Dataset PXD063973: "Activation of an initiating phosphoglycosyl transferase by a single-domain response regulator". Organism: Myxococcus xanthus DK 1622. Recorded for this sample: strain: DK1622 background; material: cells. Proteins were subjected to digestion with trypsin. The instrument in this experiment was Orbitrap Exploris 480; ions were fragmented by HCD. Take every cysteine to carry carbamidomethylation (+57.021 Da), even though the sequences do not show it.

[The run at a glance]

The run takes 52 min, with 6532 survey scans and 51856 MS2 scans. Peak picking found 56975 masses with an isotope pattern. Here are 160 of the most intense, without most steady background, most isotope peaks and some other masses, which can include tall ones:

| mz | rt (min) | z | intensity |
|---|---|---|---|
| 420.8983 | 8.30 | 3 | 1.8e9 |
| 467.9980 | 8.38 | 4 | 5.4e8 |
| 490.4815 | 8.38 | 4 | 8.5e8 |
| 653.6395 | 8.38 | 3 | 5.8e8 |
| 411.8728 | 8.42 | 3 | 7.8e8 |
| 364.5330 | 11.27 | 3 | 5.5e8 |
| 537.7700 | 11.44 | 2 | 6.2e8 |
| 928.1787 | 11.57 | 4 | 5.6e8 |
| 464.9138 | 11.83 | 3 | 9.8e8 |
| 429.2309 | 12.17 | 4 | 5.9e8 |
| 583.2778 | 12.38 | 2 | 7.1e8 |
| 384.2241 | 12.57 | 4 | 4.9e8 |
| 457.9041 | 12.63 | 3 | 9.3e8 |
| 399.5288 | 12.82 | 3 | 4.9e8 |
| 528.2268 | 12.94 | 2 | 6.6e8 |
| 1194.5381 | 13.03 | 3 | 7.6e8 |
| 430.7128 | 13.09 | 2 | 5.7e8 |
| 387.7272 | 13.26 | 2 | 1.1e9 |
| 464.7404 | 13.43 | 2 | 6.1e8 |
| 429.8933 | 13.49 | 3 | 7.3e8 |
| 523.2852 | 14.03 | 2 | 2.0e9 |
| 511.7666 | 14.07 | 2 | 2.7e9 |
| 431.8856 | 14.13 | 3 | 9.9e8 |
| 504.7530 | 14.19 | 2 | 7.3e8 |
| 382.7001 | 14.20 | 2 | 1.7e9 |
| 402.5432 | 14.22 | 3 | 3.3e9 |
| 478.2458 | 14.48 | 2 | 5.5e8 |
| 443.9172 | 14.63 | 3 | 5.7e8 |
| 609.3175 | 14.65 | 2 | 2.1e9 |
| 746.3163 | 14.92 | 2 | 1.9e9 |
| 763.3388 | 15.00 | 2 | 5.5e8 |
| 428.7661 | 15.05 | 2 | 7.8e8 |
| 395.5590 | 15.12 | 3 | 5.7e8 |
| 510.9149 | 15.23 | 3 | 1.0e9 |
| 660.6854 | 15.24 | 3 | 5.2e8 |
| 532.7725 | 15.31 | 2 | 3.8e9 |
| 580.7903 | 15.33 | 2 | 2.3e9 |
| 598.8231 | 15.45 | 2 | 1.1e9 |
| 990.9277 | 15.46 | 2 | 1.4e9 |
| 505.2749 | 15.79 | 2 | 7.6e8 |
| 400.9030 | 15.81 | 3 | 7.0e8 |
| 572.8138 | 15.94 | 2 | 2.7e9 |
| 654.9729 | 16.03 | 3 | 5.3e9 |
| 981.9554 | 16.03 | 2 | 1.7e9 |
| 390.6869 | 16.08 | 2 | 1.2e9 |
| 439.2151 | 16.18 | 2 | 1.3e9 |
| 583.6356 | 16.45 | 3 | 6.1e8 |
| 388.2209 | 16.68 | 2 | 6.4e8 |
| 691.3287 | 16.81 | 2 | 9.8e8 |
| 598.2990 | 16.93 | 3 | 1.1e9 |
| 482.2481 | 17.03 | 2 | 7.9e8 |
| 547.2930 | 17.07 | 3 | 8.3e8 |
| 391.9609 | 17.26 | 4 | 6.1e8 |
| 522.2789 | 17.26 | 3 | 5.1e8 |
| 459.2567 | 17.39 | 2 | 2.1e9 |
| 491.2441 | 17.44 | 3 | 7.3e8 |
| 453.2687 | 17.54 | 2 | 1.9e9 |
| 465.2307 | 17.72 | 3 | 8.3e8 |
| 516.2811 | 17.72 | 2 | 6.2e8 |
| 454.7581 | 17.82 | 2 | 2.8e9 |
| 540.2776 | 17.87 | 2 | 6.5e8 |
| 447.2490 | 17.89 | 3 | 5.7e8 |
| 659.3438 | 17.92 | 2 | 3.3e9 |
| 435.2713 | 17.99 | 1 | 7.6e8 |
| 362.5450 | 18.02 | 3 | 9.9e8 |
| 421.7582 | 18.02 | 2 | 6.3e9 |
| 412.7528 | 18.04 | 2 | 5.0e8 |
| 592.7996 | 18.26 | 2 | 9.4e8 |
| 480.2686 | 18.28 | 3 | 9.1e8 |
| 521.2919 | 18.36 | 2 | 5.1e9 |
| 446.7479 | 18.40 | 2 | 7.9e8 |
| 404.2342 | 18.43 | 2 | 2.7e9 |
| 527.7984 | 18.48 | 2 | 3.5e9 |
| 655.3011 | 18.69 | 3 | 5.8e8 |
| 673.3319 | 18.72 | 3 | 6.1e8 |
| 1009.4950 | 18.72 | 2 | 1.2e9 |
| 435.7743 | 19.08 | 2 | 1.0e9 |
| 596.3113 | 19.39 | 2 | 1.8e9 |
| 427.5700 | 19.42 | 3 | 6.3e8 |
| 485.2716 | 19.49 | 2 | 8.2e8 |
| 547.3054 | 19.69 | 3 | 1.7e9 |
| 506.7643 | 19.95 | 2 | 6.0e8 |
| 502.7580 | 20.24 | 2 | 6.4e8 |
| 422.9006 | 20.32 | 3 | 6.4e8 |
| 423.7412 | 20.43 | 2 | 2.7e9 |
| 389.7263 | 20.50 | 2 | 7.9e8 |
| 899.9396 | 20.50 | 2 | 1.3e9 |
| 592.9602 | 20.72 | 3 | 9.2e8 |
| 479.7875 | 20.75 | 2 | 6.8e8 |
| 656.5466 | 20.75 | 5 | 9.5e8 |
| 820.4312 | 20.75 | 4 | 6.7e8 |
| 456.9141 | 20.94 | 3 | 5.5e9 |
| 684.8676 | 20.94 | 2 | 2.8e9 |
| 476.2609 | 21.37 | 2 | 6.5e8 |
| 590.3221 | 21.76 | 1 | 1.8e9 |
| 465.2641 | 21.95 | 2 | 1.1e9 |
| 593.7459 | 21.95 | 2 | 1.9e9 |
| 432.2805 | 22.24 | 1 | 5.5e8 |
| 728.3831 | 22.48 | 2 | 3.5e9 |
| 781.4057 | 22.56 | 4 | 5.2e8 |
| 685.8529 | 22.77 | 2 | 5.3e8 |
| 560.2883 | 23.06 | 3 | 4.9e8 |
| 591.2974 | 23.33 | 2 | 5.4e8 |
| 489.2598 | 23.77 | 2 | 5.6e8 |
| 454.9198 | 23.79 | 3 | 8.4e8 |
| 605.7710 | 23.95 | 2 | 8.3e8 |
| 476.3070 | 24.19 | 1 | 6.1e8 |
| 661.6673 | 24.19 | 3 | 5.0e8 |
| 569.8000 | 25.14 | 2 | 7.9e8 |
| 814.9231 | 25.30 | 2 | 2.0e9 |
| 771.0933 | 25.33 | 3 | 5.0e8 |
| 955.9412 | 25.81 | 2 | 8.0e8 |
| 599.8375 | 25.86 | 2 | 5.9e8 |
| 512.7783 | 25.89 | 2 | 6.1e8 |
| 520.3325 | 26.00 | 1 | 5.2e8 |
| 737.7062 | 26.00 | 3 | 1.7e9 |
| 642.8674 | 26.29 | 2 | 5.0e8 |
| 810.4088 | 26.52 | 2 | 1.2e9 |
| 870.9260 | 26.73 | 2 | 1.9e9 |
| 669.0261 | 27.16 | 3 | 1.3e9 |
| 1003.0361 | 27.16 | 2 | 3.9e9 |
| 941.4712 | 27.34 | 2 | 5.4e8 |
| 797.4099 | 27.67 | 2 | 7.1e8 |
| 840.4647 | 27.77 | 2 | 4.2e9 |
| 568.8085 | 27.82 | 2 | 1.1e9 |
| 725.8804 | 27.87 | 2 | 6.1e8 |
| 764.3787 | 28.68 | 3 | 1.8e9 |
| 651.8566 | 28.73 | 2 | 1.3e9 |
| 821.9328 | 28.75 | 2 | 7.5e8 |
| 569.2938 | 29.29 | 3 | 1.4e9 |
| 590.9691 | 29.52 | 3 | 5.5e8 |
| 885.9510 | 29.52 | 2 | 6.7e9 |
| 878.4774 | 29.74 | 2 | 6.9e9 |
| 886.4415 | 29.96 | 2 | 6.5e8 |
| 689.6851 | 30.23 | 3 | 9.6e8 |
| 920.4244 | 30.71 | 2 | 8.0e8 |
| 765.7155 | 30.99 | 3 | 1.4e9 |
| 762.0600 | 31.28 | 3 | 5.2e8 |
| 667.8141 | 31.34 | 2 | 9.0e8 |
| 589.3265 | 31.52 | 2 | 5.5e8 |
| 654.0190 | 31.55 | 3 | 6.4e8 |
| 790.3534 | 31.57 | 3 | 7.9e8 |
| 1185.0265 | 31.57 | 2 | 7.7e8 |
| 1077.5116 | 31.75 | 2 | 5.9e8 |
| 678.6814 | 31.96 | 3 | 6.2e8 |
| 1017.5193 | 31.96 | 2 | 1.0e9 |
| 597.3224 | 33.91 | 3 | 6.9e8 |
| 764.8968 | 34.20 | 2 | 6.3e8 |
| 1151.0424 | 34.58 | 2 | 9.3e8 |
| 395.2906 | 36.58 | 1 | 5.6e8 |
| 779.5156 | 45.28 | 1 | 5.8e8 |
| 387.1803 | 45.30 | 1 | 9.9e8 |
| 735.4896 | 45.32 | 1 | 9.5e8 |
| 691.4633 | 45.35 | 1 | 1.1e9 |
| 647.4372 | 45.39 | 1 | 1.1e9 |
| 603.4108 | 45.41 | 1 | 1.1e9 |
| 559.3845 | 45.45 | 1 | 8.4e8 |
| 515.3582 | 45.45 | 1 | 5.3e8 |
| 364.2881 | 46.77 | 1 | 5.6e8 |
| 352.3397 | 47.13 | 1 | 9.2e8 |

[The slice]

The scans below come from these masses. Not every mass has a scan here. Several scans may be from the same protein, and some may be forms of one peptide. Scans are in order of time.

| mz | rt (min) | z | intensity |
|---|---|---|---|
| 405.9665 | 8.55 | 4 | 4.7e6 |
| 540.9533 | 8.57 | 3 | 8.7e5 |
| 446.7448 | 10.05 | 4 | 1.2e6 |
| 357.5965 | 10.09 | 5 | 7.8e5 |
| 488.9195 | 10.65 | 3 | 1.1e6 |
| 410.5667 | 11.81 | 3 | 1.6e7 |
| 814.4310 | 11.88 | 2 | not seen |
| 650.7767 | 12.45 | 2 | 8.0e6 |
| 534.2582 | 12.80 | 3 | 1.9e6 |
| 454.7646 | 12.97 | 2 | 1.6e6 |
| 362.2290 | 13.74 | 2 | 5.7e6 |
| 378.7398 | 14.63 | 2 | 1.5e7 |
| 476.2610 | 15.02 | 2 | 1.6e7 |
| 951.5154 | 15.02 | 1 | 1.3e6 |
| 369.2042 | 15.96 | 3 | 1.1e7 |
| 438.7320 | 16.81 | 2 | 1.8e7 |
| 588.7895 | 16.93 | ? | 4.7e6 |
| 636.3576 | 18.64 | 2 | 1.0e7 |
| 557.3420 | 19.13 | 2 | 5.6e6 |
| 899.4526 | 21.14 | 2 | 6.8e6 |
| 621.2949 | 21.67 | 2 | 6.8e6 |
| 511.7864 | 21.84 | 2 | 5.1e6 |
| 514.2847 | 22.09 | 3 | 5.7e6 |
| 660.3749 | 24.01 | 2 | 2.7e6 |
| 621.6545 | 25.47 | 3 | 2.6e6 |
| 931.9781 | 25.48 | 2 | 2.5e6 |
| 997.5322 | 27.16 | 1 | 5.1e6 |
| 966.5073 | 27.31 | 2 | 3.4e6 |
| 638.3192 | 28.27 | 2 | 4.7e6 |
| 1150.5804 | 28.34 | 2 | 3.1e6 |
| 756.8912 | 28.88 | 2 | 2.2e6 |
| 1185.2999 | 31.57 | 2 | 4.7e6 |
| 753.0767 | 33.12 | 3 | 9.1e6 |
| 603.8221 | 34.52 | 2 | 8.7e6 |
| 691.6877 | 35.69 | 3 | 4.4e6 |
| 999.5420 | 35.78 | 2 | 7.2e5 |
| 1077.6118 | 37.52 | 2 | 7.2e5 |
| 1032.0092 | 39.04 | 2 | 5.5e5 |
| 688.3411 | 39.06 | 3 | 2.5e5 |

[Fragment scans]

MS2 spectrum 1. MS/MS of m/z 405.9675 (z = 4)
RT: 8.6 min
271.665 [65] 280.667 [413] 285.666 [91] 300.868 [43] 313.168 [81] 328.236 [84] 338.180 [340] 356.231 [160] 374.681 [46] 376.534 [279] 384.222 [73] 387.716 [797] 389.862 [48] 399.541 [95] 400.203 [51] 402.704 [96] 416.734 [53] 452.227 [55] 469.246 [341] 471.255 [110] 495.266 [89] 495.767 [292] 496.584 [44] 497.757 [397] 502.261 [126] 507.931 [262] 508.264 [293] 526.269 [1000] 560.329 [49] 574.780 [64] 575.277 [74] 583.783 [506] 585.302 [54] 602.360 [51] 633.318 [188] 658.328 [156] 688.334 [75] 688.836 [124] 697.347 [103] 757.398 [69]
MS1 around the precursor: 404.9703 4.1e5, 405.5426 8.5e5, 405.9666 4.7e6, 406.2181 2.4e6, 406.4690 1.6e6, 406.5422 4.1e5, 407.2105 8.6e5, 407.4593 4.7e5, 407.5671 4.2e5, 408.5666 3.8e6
Identified fragments:
271.665: y4-H2O^2+
280.667: y4^2+
285.666: b5^2+
313.168: y7^3+
328.236: a3
338.180: y5^2+
356.231: b3
387.716: y6^2+
469.246: y7^2+
471.255: int. KQVN(deam)
497.757: y8^2+
507.931: y13^3+
508.264: y13^3+ isotope
526.269: y9^2+
560.329: y4
574.780: y10-H2O^2+
575.277: y10-H2O^2+ isotope
583.783: y10^2+
633.318: y11^2+
658.328: y5-NH3
688.334: y12-H2O^2+
688.836: y12-NH3^2+
697.347: y12^2+
757.398: y6-NH3
Top candidate: VKQVN(deam)GGYVDQTRR
Conf.: 0.99

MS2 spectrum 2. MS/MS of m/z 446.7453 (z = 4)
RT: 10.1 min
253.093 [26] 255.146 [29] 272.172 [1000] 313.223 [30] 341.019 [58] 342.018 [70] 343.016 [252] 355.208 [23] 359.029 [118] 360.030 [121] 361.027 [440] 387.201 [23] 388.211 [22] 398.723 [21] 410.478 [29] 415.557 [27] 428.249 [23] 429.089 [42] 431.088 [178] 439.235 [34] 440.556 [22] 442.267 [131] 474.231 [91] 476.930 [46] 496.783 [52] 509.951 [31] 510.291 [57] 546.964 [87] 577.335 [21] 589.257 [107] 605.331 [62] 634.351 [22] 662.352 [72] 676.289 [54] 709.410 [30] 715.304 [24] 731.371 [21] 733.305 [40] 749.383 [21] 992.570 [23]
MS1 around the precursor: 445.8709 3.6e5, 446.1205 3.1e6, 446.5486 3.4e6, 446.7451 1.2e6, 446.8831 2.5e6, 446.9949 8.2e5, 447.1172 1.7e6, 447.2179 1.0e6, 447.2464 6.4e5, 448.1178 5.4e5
Identified fragments:
355.208: y6^2+
398.723: y7^2+
415.557: y11^3+
439.235: y12^3+
476.930: y13^3+
496.783: y9^2+
509.951: y14^3+
709.410: y6
992.570: y9
Top candidate: GAQVIAHDPVSPHTAKR
Conf.: 0.90
Likely also present: KIAEYGSDSDPR/3 at m/z 446.55, with y2 272.172, b3 313.223, y3 387.201, b4 442.267, y4 474.231, y5 589.257, b5 605.331, b6 662.352, y6 676.289, b7 749.383

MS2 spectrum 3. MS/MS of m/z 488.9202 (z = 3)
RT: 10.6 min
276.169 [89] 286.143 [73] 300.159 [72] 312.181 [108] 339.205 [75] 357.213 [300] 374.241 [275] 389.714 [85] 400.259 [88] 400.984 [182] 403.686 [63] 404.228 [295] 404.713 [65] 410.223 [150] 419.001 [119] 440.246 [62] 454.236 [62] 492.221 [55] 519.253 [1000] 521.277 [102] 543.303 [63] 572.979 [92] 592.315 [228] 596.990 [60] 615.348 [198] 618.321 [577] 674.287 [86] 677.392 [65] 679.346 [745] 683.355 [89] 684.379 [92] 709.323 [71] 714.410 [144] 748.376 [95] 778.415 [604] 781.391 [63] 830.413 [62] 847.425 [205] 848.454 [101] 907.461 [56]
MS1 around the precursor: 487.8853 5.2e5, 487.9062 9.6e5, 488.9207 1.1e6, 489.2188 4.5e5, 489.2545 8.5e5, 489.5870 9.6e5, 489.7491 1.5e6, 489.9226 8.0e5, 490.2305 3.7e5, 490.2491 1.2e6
Identified fragments:
276.169: y2
339.205: b3-NH3
404.228: y3
519.253: y4
618.321: y5
683.355: y12^2+
684.379: b7
781.391: y6
830.413: b8-NH3
847.425: b8
Top candidate: VKQVN(deam)GGYVDQTR
Conf.: 0.75
Also possible: VKQ(deam)VNGGYVDQTR (0.20)
The fragments leave the site open.

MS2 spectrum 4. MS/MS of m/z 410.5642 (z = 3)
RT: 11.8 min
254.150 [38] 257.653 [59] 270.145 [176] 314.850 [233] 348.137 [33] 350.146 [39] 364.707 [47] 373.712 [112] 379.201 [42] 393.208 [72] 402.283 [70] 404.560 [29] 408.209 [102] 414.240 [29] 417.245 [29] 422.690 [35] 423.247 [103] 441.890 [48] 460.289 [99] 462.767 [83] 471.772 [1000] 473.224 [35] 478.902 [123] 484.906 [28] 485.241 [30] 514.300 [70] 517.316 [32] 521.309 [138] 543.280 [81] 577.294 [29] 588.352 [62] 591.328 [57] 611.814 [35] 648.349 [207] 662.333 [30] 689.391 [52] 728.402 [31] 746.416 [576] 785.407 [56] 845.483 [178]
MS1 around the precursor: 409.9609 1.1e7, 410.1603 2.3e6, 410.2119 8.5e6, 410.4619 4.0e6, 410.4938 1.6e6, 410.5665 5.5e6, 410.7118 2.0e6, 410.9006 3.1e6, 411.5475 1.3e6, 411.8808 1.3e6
Identified fragments:
254.150: int. PVG
270.145: b3-H2O
314.850: y9^3+
364.707: y7-H2O^2+
373.712: y7^2+
402.283: y3
404.560: precursor-H2O^3+
414.240: y8-H2O^2+
423.247: y8^2+
462.767: y9-H2O^2+
471.772: y9^2+
517.316: y4
521.309: y10^2+
588.352: y5
689.391: y6
728.402: y7-H2O
746.416: y7
845.483: y8
Top candidate: STVPVGTADKVR
Conf.: 0.90
Likely also present: AIETHATQHGMSVVR/4 at m/z 409.96, with y4 460.289, y5 591.328, y6 648.349, y7 785.407

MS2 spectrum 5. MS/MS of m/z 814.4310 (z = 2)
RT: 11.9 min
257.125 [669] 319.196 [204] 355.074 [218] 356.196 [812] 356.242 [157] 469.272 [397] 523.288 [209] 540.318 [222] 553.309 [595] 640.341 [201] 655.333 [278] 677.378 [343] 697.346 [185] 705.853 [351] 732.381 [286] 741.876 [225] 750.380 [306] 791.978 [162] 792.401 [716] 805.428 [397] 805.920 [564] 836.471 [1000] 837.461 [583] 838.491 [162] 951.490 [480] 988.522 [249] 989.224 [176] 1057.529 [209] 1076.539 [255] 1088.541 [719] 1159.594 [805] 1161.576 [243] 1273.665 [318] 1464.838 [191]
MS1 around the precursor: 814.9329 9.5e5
Identified fragments:
257.125: b3
319.196: y3
356.196: b4
469.272: b5
523.288: b6-NH3
540.318: b6
553.309: y5
640.341: y6
655.333: b13^2+
677.378: b7
697.346: b14-NH3^2+
705.853: b14^2+
732.381: b15-H2O^2+
741.876: y14-NH3^2+
792.401: b8
805.428: precursor-H2O^2+
805.920: precursor-NH3^2+
836.471: y8
951.490: y9
988.522: b10
1057.529: b11-H2O
1088.541: y10
1159.594: y11
Top candidate: GAQVIAHDPVSPHTAK
Conf.: 0.99

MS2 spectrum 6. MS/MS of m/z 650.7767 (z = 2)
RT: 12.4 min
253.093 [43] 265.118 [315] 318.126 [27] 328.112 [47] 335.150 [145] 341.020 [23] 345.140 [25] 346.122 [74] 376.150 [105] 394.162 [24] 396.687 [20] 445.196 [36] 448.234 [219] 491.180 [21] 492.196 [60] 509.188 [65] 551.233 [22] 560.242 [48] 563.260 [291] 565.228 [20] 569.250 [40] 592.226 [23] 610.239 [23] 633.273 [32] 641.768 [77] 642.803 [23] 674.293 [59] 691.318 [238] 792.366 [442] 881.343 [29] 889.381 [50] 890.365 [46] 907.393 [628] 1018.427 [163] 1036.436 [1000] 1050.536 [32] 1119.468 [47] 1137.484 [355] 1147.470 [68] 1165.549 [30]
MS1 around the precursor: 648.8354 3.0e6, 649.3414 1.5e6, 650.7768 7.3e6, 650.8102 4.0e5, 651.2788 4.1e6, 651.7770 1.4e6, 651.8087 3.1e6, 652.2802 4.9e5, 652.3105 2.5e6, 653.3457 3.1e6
Identified fragments:
265.118: b2
318.126: y2-NH3
328.112: int. TED-H2O
335.150: y2
345.140: int. DTQ
346.122: int. TED
376.150: b3-H2O
394.162: b3
396.687: y6^2+
445.196: y7-H2O^2+
448.234: y3
491.180: b4-H2O
509.188: b4
560.242: y9-H2O^2+
563.260: y4
569.250: y9^2+
592.226: b5-H2O
610.239: b5
641.768: precursor-H2O^2+
674.293: y5-NH3
691.318: y5
792.366: y6
889.381: y7-H2O
890.365: y7-NH3
907.393: y7
1018.427: y8-H2O
1036.436: y8
1119.468: y9-H2O
1137.484: y9
Top candidate: YTEDTQDLCR
Conf.: 0.99

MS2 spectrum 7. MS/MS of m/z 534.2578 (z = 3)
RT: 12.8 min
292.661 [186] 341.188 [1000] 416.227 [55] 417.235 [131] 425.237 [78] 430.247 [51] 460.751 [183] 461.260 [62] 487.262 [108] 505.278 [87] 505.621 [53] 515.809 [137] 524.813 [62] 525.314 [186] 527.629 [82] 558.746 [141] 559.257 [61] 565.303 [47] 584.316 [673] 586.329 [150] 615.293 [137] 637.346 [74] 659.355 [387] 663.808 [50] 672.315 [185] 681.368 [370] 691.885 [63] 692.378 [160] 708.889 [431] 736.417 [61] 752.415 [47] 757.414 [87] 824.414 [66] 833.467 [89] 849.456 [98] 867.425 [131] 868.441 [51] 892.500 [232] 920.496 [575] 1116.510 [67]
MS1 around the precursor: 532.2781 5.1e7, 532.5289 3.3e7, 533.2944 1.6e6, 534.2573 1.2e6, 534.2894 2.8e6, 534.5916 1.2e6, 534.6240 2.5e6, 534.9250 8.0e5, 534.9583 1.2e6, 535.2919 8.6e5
Identified fragments:
558.746: y10^2+
586.329: y5
615.293: y11^2+
663.808: y12-NH3^2+
672.315: y12^2+
868.441: y8-H2O
1116.510: y10
Top candidate: GSINIDDEGNPGERK
Conf.: 0.90

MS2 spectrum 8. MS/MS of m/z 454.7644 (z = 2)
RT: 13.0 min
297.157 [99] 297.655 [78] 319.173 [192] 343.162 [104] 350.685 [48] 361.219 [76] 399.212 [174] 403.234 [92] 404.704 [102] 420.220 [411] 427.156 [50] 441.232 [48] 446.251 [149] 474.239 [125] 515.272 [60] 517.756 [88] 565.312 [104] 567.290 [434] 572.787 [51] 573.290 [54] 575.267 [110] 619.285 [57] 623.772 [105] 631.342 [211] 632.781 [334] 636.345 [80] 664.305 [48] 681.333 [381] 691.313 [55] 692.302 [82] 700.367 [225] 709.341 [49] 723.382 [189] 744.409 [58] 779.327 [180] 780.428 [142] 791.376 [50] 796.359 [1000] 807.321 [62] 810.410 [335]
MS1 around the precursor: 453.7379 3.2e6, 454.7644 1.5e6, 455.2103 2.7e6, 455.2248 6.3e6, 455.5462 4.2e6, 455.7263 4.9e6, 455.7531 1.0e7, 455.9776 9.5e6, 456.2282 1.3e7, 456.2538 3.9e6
Identified fragments:
446.251: precursor-NH3^2+
744.409: b8-H2O
780.428: y8
Top candidate: KGTSLFAGK
Conf.: 0.60
Also possible: something else (0.40)
Likely also present: VDDSHSSAGFSVR/3 at m/z 455.21, with y3 361.219, y5 565.312, y6 636.345, y7 723.382, y8 810.410

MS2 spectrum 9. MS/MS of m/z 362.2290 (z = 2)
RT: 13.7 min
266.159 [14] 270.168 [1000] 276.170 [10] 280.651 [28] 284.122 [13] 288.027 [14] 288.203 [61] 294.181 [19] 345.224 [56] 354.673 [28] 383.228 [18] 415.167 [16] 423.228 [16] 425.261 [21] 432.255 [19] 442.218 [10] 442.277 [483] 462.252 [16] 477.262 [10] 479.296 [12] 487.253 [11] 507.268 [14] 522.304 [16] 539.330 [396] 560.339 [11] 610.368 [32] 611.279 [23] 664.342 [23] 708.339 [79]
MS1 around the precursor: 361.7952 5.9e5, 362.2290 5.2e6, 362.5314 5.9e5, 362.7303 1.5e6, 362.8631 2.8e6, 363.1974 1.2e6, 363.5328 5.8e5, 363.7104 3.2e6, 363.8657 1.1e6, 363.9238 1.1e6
Identified fragments:
270.168: y5^2+
294.181: int. PPV
345.224: y3
442.277: y4
522.304: y5-NH3
539.330: y5
610.368: y6
Top candidate: LAPPVAR
Conf.: 0.85
Also possible: something else (0.15)

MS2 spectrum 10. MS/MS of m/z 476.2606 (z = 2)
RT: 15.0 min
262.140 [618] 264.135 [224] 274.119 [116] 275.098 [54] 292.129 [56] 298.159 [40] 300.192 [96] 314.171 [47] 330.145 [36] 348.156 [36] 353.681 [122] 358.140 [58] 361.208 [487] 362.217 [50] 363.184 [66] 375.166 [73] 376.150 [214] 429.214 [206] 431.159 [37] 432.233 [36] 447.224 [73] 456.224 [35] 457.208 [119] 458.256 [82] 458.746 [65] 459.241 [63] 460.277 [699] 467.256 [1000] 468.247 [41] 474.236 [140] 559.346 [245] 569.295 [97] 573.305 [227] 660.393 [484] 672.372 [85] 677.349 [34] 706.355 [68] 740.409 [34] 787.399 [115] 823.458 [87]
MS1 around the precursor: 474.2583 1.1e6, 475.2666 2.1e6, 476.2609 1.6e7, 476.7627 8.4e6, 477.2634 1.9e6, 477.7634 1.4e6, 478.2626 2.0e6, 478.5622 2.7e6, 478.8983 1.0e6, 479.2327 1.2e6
Identified fragments:
262.140: y2
264.135: a2
274.119: b2-H2O
292.129: b2
300.192: int. TVV
314.171: int. VVD
361.208: y3
375.166: b3-H2O
376.150: b3-NH3
460.277: y4
467.256: precursor-H2O^2+
474.236: b4-H2O
559.346: y5
573.305: b5-H2O
660.393: y6
672.372: b6-H2O
787.399: b7-H2O
823.458: y7
Top candidate: QYTVVVDK
Conf.: 0.99

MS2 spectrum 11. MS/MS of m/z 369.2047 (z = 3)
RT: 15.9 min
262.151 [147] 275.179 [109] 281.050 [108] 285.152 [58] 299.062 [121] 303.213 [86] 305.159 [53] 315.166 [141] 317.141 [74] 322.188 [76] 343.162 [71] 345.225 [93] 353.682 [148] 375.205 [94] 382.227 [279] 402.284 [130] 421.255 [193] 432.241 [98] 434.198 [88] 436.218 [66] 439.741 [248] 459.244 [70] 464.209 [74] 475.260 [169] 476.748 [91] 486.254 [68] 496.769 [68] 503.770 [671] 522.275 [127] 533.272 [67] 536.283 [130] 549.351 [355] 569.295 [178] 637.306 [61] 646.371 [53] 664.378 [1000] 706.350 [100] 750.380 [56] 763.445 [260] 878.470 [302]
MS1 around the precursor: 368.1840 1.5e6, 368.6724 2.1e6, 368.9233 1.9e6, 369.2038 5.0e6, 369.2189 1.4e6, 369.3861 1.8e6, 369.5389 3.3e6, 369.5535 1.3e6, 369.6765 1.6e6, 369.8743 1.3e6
Identified fragments:
275.179: y4^2+
303.213: y2
315.166: a4
343.162: b4
382.227: y6^2+
402.284: y3
439.741: y7^2+
475.260: y8^2+
503.770: y9^2+
549.351: y4
646.371: y5-H2O
664.378: y5
763.445: y6
878.470: y7
Top candidate: VGADVDFVRK
Conf.: 0.99

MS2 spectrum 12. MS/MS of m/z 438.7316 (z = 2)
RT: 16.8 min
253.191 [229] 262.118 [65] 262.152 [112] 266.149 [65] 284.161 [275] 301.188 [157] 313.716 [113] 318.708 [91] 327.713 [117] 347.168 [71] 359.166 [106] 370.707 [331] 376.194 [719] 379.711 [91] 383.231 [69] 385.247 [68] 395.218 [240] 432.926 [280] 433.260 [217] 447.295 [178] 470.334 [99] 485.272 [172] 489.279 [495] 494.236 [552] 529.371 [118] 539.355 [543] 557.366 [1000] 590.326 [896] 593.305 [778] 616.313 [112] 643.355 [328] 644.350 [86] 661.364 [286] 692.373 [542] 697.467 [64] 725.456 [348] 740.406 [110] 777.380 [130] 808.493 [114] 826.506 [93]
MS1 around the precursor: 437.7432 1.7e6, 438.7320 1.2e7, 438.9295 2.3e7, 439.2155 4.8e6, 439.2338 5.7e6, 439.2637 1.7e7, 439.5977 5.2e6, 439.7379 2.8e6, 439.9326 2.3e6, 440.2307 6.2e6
Identified fragments:
266.149: b3-H2O
284.161: b3
347.168: y3
383.231: b4
395.218: y7^2+
494.236: y4
593.305: y5
692.373: y6
Top candidate: SPVVFDGR
Conf.: 0.99

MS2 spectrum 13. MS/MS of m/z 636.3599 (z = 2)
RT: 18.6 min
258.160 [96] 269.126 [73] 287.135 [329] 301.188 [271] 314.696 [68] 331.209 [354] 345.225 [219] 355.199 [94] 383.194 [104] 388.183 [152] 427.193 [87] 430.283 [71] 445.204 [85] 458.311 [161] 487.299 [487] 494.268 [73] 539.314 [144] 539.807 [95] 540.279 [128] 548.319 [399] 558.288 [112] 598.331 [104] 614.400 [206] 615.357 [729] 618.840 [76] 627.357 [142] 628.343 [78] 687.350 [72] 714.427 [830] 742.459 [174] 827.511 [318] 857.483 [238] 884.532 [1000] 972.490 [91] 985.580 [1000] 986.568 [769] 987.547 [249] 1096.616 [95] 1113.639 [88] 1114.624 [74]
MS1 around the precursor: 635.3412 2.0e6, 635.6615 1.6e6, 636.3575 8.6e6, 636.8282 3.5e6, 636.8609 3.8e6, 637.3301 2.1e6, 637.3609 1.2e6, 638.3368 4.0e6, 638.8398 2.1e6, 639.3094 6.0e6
Identified fragments:
269.126: b3-H2O
287.135: b3
331.209: y3
388.183: b4
427.193: b5-H2O
445.204: b5
487.299: y5
540.279: b6-H2O
548.319: y11-H2O^2+
558.288: b6
598.331: y6-NH3
615.357: y6
627.357: precursor-H2O^2+
714.427: y7
827.511: y8
884.532: y9
985.580: y10
1096.616: y11-NH3
1113.639: y11
Top candidate: SAQTGLVQGVGVR
Conf.: 0.99
Likely also present: TGQEDQGVIGLR/2 at m/z 636.83, with y3 345.225, y4 458.311, y6 614.400, y7 742.459, y8 857.483

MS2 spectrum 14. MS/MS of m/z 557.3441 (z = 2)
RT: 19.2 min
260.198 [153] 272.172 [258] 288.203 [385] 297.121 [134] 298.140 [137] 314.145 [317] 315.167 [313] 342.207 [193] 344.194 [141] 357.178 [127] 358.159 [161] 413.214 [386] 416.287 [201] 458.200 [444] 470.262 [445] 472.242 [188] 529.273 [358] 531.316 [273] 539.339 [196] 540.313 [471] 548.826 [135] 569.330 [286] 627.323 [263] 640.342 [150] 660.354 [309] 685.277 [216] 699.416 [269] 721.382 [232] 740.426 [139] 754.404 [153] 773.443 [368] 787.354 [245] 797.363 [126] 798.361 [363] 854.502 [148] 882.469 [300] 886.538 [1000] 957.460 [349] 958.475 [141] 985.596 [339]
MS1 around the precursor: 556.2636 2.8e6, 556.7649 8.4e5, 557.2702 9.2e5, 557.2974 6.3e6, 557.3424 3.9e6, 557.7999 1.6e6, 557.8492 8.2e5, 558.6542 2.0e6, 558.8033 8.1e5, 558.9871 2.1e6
Identified fragments:
260.198: y2
416.287: y4
531.316: y5
660.354: y6
773.443: y7
854.502: b8
985.596: y9
Top candidate: KVLIEN(deam)GVLK
Conf.: 0.90

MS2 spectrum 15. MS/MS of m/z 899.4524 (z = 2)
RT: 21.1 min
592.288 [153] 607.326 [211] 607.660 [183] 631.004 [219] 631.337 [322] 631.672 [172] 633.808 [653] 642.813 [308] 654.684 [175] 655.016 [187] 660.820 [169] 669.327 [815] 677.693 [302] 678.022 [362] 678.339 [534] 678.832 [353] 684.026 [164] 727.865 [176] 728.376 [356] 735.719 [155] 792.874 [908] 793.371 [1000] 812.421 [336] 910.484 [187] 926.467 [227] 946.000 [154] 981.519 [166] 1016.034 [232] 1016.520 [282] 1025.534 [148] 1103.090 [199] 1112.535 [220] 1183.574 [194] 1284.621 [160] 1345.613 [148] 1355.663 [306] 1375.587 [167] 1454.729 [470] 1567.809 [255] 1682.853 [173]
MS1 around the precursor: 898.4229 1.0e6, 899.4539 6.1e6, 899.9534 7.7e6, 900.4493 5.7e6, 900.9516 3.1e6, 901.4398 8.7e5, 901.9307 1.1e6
Identified fragments:
592.288: b12^2+
633.808: b13-H2O^2+
642.813: b13^2+
669.327: b14-H2O^2+
678.339: b14^2+
727.865: b15^2+
926.467: b9
1112.535: b11
1183.574: b12
1284.621: b13
1355.663: b14
1454.729: b15
1567.809: b16
1682.853: b17
Top candidate: EVGRVEAGQGEATAVIDP
Conf.: 0.90

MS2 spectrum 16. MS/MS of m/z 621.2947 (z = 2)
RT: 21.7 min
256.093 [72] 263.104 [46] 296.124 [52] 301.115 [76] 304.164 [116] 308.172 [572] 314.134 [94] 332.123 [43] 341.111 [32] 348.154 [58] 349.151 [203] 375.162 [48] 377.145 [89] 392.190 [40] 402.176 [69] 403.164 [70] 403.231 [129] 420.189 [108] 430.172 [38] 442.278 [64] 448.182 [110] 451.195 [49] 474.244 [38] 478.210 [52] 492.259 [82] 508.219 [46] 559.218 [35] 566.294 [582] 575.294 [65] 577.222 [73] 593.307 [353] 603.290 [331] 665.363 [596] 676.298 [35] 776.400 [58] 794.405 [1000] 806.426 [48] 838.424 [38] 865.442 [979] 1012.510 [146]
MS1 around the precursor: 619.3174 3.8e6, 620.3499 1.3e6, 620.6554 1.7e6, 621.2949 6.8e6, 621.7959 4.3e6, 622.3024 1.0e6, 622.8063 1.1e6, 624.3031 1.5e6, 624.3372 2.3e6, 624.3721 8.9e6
Identified fragments:
263.104: int. DF
304.164: y2
348.154: int. FAE
349.151: a4
377.145: b4
403.231: y3
420.189: a5
430.172: b5-H2O
448.182: b5
559.218: b6-H2O
566.294: y4
577.222: b6
665.363: y5
676.298: b7
776.400: y6-H2O
794.405: y6
865.442: y7
1012.510: y8
Top candidate: GGDFAEVYVER
Conf.: 0.99

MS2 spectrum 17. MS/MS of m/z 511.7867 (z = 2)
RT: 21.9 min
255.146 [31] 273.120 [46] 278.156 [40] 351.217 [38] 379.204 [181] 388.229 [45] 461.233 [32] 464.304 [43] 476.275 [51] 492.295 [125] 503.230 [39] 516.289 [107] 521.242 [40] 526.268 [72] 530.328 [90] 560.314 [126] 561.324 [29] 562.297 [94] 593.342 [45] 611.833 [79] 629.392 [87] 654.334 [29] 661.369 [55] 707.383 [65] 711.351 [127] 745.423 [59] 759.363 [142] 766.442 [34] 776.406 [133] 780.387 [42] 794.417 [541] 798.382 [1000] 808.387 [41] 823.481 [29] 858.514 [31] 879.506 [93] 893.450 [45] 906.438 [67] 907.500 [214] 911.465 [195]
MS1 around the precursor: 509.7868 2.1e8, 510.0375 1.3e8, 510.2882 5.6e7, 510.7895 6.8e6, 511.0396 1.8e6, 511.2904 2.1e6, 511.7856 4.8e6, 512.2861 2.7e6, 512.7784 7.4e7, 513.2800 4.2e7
Identified fragments:
351.217: a4
379.204: b4
492.295: b5
593.342: b6
776.406: b9-H2O
794.417: b9
879.506: a10
907.500: b10
Top candidate: GLAHITGSGIP
Conf.: 0.98

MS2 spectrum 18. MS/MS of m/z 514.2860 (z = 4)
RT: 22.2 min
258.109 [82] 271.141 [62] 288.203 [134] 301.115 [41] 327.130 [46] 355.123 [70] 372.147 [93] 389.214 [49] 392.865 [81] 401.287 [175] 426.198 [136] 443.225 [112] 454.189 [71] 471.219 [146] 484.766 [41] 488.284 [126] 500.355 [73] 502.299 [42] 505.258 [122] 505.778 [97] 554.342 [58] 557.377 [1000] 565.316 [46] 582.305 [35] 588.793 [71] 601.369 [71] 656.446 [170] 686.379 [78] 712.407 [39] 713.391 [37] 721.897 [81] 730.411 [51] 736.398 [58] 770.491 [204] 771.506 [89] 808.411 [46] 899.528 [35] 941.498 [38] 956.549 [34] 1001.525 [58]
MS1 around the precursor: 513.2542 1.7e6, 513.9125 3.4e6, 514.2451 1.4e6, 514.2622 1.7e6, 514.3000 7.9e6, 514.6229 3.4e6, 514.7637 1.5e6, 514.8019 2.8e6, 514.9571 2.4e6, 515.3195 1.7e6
Identified fragments:
389.214: y3
484.766: b10^2+
502.299: y4
Top candidate: GGMSPVIGRIADGEVLLDVR
Conf.: 0.20
Also possible: LATLGIGAEAAAWGAAGERLR (0.05); something else (0.75)
Different peptides fit this precursor.
Likely also present: AGENVGVLLR/2 at m/z 514.30, with b3 258.109, y2 288.203, y3 401.287, b5 471.219, y4 500.355, y5 557.377, y6 656.446, y7 770.491, y8 899.528, y9 956.549

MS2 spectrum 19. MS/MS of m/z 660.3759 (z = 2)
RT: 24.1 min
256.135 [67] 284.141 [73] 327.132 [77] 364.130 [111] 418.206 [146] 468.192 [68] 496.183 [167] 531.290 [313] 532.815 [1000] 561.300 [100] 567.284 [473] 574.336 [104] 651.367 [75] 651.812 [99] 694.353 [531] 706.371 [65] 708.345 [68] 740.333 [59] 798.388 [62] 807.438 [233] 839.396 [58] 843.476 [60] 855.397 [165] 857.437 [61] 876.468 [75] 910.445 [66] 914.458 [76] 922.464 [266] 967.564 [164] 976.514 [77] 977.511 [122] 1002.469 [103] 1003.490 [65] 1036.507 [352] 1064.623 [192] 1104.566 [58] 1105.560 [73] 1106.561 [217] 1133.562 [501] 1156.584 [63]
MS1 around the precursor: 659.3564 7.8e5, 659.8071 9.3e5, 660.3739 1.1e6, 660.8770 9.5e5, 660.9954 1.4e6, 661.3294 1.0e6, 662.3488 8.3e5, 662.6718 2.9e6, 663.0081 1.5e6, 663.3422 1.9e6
Identified fragments: none
Top candidate: unknown

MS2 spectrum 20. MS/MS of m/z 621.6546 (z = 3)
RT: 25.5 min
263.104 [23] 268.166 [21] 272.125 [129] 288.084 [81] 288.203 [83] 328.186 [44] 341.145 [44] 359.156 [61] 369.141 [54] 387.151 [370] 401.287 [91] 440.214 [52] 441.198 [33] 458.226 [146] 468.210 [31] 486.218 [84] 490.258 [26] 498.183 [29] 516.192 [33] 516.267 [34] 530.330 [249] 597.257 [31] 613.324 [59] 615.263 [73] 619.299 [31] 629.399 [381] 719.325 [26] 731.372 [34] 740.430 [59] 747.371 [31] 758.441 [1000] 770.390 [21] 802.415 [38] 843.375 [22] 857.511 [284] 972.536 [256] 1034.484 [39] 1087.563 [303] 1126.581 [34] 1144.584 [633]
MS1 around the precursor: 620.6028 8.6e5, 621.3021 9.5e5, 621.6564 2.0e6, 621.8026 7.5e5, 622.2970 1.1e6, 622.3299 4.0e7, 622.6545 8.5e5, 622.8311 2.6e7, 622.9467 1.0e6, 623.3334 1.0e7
Identified fragments:
490.258: y4
619.299: y5
747.371: y6
1034.484: y9
Top candidate: VSPAVVYIGTEQEVESR
Conf.: 0.90
Likely also present: VGDDVEVEILR/2 at m/z 622.33, with b3 272.125, y2 288.203, b4 387.151, y3 401.287, b5 486.218, y4 530.330, b6 615.263, y5 629.399, y6 758.441, b8 843.375, y7 857.511, y8 972.536, y9 1087.563, y10 1144.584

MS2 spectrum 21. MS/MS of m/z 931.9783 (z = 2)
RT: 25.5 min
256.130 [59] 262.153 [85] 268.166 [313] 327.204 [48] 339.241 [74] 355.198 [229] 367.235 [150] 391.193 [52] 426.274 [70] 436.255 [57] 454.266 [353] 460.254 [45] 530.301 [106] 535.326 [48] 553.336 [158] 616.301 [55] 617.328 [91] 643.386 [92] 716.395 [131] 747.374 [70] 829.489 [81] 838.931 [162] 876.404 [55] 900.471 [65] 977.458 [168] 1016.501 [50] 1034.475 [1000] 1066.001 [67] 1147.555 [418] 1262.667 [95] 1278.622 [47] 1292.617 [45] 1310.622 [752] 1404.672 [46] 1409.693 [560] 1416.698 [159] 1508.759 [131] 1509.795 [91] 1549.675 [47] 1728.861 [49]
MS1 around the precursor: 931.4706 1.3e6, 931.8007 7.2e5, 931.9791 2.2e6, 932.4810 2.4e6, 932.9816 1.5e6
Identified fragments:
256.130: int. SPA
262.153: y2
268.166: int. PAV
327.204: a4
355.198: b4
367.235: int. PAVV
391.193: y3
426.274: a5
436.255: b5-H2O
454.266: b5
530.301: int. PAVVY
535.326: b6-H2O
553.336: b6
716.395: b7
747.374: y6
829.489: b8
838.931: y15^2+
876.404: y7
977.458: y8
1034.475: y9
1147.555: y10
1292.617: y11-H2O
1310.622: y11
1409.693: y12
1508.759: y13
Top candidate: VSPAVVYIGTEQEVESR
Conf.: 0.99

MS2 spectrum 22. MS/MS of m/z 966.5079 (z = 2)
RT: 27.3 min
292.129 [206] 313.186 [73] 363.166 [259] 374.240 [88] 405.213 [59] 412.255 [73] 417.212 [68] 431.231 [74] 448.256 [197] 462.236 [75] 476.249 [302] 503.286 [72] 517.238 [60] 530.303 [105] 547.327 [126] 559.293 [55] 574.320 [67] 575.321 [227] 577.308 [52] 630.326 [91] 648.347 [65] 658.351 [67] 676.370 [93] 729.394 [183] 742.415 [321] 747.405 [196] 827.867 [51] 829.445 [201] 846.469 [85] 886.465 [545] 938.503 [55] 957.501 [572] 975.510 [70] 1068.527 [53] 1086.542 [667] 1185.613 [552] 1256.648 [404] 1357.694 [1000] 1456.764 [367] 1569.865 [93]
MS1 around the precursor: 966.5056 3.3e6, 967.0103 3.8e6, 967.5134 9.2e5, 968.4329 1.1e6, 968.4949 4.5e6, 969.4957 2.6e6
Identified fragments:
292.129: b3
363.166: b4
374.240: y4
405.213: int. YGAL
448.256: a5
476.249: b5
503.286: y5
547.327: a6
574.320: y6
575.321: b6
658.351: b7-H2O
676.370: b7
729.394: b8-H2O
742.415: y8
747.405: b8
829.445: y9
846.469: b9
886.465: y10
957.501: y11
975.510: b10
1068.527: y12-H2O
1086.542: y12
1185.613: y13
1256.648: y14
1357.694: y15
1456.764: y16
1569.865: y17
Top candidate: AYGALVTAVEAGSPAAEAGVK
Conf.: 0.99

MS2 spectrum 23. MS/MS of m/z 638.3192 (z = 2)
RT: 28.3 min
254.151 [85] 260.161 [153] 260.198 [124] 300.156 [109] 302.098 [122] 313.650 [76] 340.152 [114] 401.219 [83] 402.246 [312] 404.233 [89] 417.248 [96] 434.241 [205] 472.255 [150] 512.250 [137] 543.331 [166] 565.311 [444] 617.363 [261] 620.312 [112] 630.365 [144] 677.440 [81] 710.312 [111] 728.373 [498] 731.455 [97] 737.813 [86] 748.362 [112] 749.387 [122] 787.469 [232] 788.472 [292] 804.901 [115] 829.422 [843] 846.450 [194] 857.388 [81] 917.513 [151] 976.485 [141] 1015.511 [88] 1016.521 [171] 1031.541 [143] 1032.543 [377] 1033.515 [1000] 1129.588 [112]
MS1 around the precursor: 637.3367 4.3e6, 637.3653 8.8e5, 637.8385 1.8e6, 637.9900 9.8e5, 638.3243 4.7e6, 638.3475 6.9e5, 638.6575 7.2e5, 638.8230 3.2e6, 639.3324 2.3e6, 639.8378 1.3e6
Identified fragments:
300.156: b3
402.246: y4
565.311: y5
728.373: y6
829.422: y7
976.485: y8
1015.511: y9-H2O
1033.515: y9
Top candidate: ELGFTYYGIGR
Conf.: 0.99
Likely also present: ELDEGLSILER/2 at m/z 637.34, with y3 417.248, y5 617.363, y7 787.469, y9 1031.541

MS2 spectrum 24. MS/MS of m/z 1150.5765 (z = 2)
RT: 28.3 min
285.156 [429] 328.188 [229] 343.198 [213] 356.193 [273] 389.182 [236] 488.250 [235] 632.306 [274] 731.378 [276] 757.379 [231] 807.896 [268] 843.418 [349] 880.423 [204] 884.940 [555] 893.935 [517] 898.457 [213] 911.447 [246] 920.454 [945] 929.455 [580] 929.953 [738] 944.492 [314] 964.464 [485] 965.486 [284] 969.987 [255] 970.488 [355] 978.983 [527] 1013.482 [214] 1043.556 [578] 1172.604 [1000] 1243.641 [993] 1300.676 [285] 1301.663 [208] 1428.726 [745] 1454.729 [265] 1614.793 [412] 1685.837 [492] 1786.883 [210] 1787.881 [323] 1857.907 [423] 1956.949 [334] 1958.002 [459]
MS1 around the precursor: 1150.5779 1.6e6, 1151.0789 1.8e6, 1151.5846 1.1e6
Compared with scan 15, the neutral mass is about 502.25 Da heavier. Shifted by that mass, divided by the ion's charge: that scan's b9 to 1428.726 (b14 here), b11 to 1614.793 (b16 here), b12 to 1685.837 (b17 here), b12^2+ to 843.418 (b17^2+ here), b13 to 1786.883 (b18 here).
Identified fragments:
285.156: b3
328.188: int. VID
343.198: int. ATAV
356.193: b4
632.306: b6
731.378: b7
807.896: b16^2+
843.418: b17^2+
884.940: b18-H2O^2+
893.935: b18^2+
920.454: b19-H2O^2+
929.455: b19^2+
929.953: b19^2+ isotope
944.492: b9
964.464: y19-NH3^2+
969.987: b20-H2O^2+
970.488: b20-NH3^2+
978.983: b20^2+
1043.556: b10
1172.604: b11
1243.641: b12
1300.676: b13
1428.726: b14
1614.793: b16
1685.837: b17
1786.883: b18
1787.881: b18 isotope
1857.907: b19
1956.949: b20
Top candidate: GVQAFEVGRVEAGQGEATAVIDP
Conf.: 0.99

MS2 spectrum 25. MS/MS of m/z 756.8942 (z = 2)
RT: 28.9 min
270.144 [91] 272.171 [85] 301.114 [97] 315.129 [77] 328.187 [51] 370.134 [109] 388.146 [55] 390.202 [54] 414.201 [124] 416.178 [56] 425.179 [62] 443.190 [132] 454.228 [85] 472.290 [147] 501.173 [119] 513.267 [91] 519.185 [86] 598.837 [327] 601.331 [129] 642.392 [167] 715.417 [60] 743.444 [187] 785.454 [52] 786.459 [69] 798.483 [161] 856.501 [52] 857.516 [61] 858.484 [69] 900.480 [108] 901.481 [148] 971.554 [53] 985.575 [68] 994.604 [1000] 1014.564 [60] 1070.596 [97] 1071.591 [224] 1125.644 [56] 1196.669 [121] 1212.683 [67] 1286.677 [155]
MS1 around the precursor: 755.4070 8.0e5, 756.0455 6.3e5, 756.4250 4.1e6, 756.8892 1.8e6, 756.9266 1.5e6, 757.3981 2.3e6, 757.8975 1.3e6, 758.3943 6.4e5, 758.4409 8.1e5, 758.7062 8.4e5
Identified fragments:
301.114: b3
370.134: b4-H2O
388.146: b4
472.290: y4
501.173: b5-H2O
519.185: b5
642.392: y6
798.483: y8
994.604: y10
1125.644: y11
1212.683: y12
Top candidate: N(deam)GQSMPVGVGLPTVR
Conf.: 0.85
Also possible: something else (0.15)

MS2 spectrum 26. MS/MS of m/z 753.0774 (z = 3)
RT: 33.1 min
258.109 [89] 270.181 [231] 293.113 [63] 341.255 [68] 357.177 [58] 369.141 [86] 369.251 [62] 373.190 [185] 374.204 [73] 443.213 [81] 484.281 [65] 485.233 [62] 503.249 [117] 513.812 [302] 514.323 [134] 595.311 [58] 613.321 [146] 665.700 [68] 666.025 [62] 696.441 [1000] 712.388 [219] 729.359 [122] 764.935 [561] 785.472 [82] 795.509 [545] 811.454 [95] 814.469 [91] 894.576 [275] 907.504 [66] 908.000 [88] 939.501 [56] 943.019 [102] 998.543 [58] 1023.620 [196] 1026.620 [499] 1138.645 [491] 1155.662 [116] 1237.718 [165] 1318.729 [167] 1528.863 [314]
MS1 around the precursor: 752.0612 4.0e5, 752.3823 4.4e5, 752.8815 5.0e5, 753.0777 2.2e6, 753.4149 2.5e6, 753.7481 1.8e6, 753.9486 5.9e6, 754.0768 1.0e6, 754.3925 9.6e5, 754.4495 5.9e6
Identified fragments:
258.109: int. AGE
293.113: int. YE
357.177: int. AGEV
373.190: b3
374.204: int. PIY
503.249: int. PIYE
513.812: y9^2+
729.359: b7
764.935: y13^2+
814.469: y14^2+
907.504: y16^2+
908.000: y16^2+ isotope
939.501: b9
943.019: y17^2+
998.543: y18-NH3^2+
1026.620: y9
1138.645: y10-NH3
1155.662: y10
1318.729: y11
1528.863: y13
Top candidate: MLQAGEVPIYEPGLEELIKK
Conf.: 0.90
Likely also present: LGVVDEVVPTPILR/2 at m/z 753.95, with b3 270.181, b4 369.251, b6 613.321, y6 696.441, b7 712.388, y7 795.509, b8 811.454, y8 894.576, y9 1023.620, y11 1237.718

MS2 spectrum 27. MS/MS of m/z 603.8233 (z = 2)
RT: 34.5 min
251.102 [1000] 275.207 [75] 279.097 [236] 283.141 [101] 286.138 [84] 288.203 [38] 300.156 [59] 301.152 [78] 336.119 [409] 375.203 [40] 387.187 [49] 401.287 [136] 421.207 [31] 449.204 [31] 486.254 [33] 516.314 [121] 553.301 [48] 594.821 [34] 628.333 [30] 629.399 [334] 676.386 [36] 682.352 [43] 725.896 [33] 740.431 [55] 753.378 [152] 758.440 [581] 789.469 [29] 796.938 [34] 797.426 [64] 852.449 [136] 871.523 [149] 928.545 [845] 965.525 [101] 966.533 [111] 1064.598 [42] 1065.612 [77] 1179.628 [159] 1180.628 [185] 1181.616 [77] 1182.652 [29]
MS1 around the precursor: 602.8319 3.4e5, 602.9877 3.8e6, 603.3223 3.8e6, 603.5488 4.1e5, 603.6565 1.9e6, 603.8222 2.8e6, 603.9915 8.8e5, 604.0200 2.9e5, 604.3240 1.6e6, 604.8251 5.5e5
Identified fragments:
251.102: a2
279.097: b2
288.203: y2
300.156: int. GLE
336.119: b3
401.287: y3
421.207: a4
449.204: b4
516.314: y4
594.821: precursor-H2O^2+
629.399: y5
740.431: y6-H2O
758.440: y6
871.523: y7
928.545: y8
Top candidate: DYGLELDLLR
Conf.: 0.99
Likely also present: DVAASAIDVLVAEYDKK/3 at m/z 602.99, with y2 275.207, b3 286.138, y4 553.301, b7 628.333, y6 753.378, y7 852.449, y8 965.525, y9 1064.598, y10 1179.628

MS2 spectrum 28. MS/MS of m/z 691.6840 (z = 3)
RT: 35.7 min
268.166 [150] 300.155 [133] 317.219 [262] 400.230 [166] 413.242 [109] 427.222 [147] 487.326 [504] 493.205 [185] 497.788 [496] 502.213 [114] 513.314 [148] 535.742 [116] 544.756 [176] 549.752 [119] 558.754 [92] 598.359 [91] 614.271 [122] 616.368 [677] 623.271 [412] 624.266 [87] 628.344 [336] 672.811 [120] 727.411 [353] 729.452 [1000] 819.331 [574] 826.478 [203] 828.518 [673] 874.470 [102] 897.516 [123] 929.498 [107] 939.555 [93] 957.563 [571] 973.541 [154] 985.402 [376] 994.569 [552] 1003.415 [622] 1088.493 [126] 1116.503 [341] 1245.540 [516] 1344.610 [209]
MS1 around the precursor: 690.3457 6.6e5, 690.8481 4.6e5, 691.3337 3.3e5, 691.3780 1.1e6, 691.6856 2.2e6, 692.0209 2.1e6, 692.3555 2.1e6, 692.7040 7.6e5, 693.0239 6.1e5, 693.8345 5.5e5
Identified fragments:
300.155: int. IEG
317.219: y3
413.242: int. IEGL
427.222: int. PSIE
487.326: y5
493.205: b9-H2O^2+
502.213: b9^2+
549.752: b10-H2O^2+
558.754: b10^2+
598.359: y6-H2O
614.271: b11-H2O^2+
616.368: y6
623.271: b11^2+
672.811: b12^2+
729.452: y7
819.331: b7
828.518: y8
939.555: y9-H2O
957.563: y9
985.402: b9-H2O
1003.415: b9
1116.503: b10
1245.540: b11
1344.610: b12
Top candidate: TDDMREAPSIEVIEGLIGK
Conf.: 0.90

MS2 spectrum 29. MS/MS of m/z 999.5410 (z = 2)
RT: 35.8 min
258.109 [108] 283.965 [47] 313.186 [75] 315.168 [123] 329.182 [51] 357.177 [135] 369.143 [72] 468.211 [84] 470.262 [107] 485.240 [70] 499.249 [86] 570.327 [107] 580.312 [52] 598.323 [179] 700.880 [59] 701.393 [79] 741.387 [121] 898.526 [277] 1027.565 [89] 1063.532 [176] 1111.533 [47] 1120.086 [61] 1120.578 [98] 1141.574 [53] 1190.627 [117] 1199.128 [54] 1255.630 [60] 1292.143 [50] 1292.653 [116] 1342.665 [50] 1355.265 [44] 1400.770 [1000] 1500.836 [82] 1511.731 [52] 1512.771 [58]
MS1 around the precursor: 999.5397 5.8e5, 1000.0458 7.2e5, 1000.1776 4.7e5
Identified fragments:
258.109: int. AGE
313.186: b3
357.177: int. AGEV
499.249: b5
570.327: a6
580.312: b6-H2O
598.323: b6
700.880: y12^2+
898.526: y8
1027.565: y9
1190.627: y10
1400.770: y12
Top candidate: LQAGEVPIYEPGLEELIK
Conf.: 0.90

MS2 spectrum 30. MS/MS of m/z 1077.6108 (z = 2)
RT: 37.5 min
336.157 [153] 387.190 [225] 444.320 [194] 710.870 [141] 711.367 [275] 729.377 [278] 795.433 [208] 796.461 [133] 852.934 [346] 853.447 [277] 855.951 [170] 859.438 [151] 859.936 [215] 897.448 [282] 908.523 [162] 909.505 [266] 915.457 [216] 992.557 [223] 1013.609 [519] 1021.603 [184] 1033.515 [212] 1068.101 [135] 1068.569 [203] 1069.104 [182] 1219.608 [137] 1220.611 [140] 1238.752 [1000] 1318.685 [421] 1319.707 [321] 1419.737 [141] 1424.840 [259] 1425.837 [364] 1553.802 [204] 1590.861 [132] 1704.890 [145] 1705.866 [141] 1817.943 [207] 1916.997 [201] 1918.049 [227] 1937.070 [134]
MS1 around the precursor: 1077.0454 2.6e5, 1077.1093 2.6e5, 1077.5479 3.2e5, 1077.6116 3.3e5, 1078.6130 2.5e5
Identified fragments:
444.320: y4
711.367: b7-H2O
729.377: b7
897.448: b8-H2O
915.457: b8
1013.609: y9
1068.101: precursor-H2O^2+
1220.611: b11-NH3
1238.752: y11
1424.840: y12
1425.837: y12 isotope
1918.049: b17-H2O
Top candidate: AVLSEQTWPKPPIFDLIAK at M+1
Conf.: 0.60
Also possible: something else (0.40)

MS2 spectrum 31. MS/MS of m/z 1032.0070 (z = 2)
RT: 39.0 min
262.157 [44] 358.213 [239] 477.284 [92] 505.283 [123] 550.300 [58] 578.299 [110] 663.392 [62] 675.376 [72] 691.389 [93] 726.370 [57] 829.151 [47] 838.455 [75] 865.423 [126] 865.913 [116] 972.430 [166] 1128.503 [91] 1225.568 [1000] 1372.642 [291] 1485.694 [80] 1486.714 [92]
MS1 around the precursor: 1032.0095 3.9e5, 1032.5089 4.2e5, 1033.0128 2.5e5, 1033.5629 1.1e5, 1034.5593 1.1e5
Identified fragments:
358.213: int. PFL
505.283: int. PFLF
578.299: b5
663.392: a6
691.389: b6
838.455: b7
865.423: y16^2+
972.430: y9
1128.503: y11
1225.568: y12
1372.642: y13
Top candidate: IGYPFLFPGVGYGGSCFPK
Conf.: 0.90

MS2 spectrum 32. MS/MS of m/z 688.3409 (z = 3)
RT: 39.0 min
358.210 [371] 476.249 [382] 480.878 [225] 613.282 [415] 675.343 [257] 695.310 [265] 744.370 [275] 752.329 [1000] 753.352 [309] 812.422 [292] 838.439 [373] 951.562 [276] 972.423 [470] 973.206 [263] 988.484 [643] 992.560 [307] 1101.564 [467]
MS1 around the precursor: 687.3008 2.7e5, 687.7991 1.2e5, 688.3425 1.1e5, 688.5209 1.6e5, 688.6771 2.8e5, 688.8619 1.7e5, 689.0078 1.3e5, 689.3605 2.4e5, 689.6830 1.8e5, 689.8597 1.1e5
Identified fragments:
358.210: int. PFL
613.282: y12^2+
695.310: y6
752.329: y7
838.439: b7
972.423: y9
Top candidate: IGYPFLFPGVGYGGSCFPK
Conf.: 0.60
Also possible: something else (0.40)

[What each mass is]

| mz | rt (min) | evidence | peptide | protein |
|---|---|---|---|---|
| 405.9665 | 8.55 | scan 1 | VKQVN(deam)GGYVDQTRR | tldD |
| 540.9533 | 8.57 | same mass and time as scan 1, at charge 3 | VKQVN(deam)GGYVDQTRR | tldD |
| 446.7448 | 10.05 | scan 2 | GAQVIAHDPVSPHTAKR | UDP-glucose 6-dehydrogenase (Q1DDG4) |
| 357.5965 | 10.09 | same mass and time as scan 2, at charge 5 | GAQVIAHDPVSPHTAKR | UDP-glucose 6-dehydrogenase (Q1DDG4) |
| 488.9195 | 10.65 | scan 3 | VKQVN(deam)GGYVDQTR (site uncertain) | tldD |
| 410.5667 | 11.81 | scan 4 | STVPVGTADKVR | UDP-glucose 6-dehydrogenase (Q1DDG4) |
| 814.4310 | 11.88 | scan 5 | GAQVIAHDPVSPHTAK | UDP-glucose 6-dehydrogenase (Q1DDG4) |
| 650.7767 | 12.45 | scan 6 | YTEDTQDLCR | tldD |
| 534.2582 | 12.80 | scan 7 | GSINIDDEGNPGERK | tldD |
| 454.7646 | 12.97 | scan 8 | KGTSLFAGK (uncertain) | tldD, if the peptide is right |
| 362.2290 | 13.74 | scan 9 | LAPPVAR | tldD |
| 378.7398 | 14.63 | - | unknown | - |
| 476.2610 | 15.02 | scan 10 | QYTVVVDK | UDP-glucose 6-dehydrogenase (Q1DDG4) |
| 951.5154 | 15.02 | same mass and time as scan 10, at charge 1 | QYTVVVDK | UDP-glucose 6-dehydrogenase (Q1DDG4) |
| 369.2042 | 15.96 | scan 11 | VGADVDFVRK | UDP-glucose 6-dehydrogenase (Q1DDG4) |
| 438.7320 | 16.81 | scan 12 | SPVVFDGR | UDP-glucose 6-dehydrogenase (Q1DDG4) |
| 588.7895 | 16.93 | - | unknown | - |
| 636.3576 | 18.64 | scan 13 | SAQTGLVQGVGVR | tldD |
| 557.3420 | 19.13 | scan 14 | KVLIEN(deam)GVLK | tldD |
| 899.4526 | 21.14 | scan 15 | EVGRVEAGQGEATAVIDP | purM |
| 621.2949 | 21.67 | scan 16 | GGDFAEVYVER | tldD |
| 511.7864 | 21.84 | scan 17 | GLAHITGSGIP | purM |
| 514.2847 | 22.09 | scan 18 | GGMSPVIGRIADGEVLLDVR (only a guess) | - |
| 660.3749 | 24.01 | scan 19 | unknown | - |
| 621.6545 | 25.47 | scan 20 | VSPAVVYIGTEQEVESR | Peptidase, S1C (Protease Do) subfamily (Q1D419) |
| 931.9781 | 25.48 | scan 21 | VSPAVVYIGTEQEVESR | Peptidase, S1C (Protease Do) subfamily (Q1D419) |
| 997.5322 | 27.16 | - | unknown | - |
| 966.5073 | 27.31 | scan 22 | AYGALVTAVEAGSPAAEAGVK | Peptidase, S1C (Protease Do) subfamily (Q1D419) |
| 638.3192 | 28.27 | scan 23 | ELGFTYYGIGR | UDP-glucose 6-dehydrogenase (Q1DDG4) |
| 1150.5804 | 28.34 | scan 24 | GVQAFEVGRVEAGQGEATAVIDP | purM |
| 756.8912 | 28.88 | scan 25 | N(deam)GQSMPVGVGLPTVR | tldD |
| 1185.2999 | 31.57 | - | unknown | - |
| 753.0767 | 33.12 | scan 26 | MLQAGEVPIYEPGLEELIKK | UDP-glucose 6-dehydrogenase (Q1DDG4) |
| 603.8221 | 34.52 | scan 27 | DYGLELDLLR | UDP-glucose 6-dehydrogenase (Q1DDG4) |
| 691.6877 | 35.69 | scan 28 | TDDMREAPSIEVIEGLIGK | UDP-glucose 6-dehydrogenase (Q1DDG4) |
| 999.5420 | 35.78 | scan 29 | LQAGEVPIYEPGLEELIK | UDP-glucose 6-dehydrogenase (Q1DDG4) |
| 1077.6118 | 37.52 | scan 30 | AVLSEQTWPKPPIFDLIAK at M+1 (uncertain) | purM, if the peptide is right |
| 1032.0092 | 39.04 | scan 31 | IGYPFLFPGVGYGGSCFPK | UDP-glucose 6-dehydrogenase (Q1DDG4) |
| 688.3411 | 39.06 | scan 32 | IGYPFLFPGVGYGGSCFPK (uncertain) | UDP-glucose 6-dehydrogenase (Q1DDG4), if the peptide is right |

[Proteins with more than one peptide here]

- Scans 1, 3, 6, 7, 9, 13, 14, 16 and 25: 9 peptides of TldD protein (tldD, Q1D9D5). These scans cover residues 16-22, 46-56, 71-83, 166-179, 189-198, 317-340 and 467-481 of its 493 residues. Scan 8 may belong here too.
- Scans 2, 4, 5, 10, 11, 12, 23, 26, 27, 28, 29 and 31: 12 peptides of UDP-glucose 6-dehydrogenase (MXAN_1048, Q1DDG4). These scans cover residues 38-57, 112-131, 229-238, 246-264, 275-284, 324-359, 404-411 and 421-431 of its 432 residues. Scan 32 may belong here too.
- Scans 15, 17 and 24: 3 peptides of Phosphoribosylformylglycinamidine cyclo-ligase (purM, Q1D8V5). These scans cover residues 243-253 and 323-345 of its 345 residues. Scan 30 may belong here too.
- Scans 20, 21 and 22: 2 peptides of Peptidase, S1C (Protease Do) subfamily (MXAN_4433, Q1D419). These scans cover residues 39-55 and 278-298 of its 448 residues.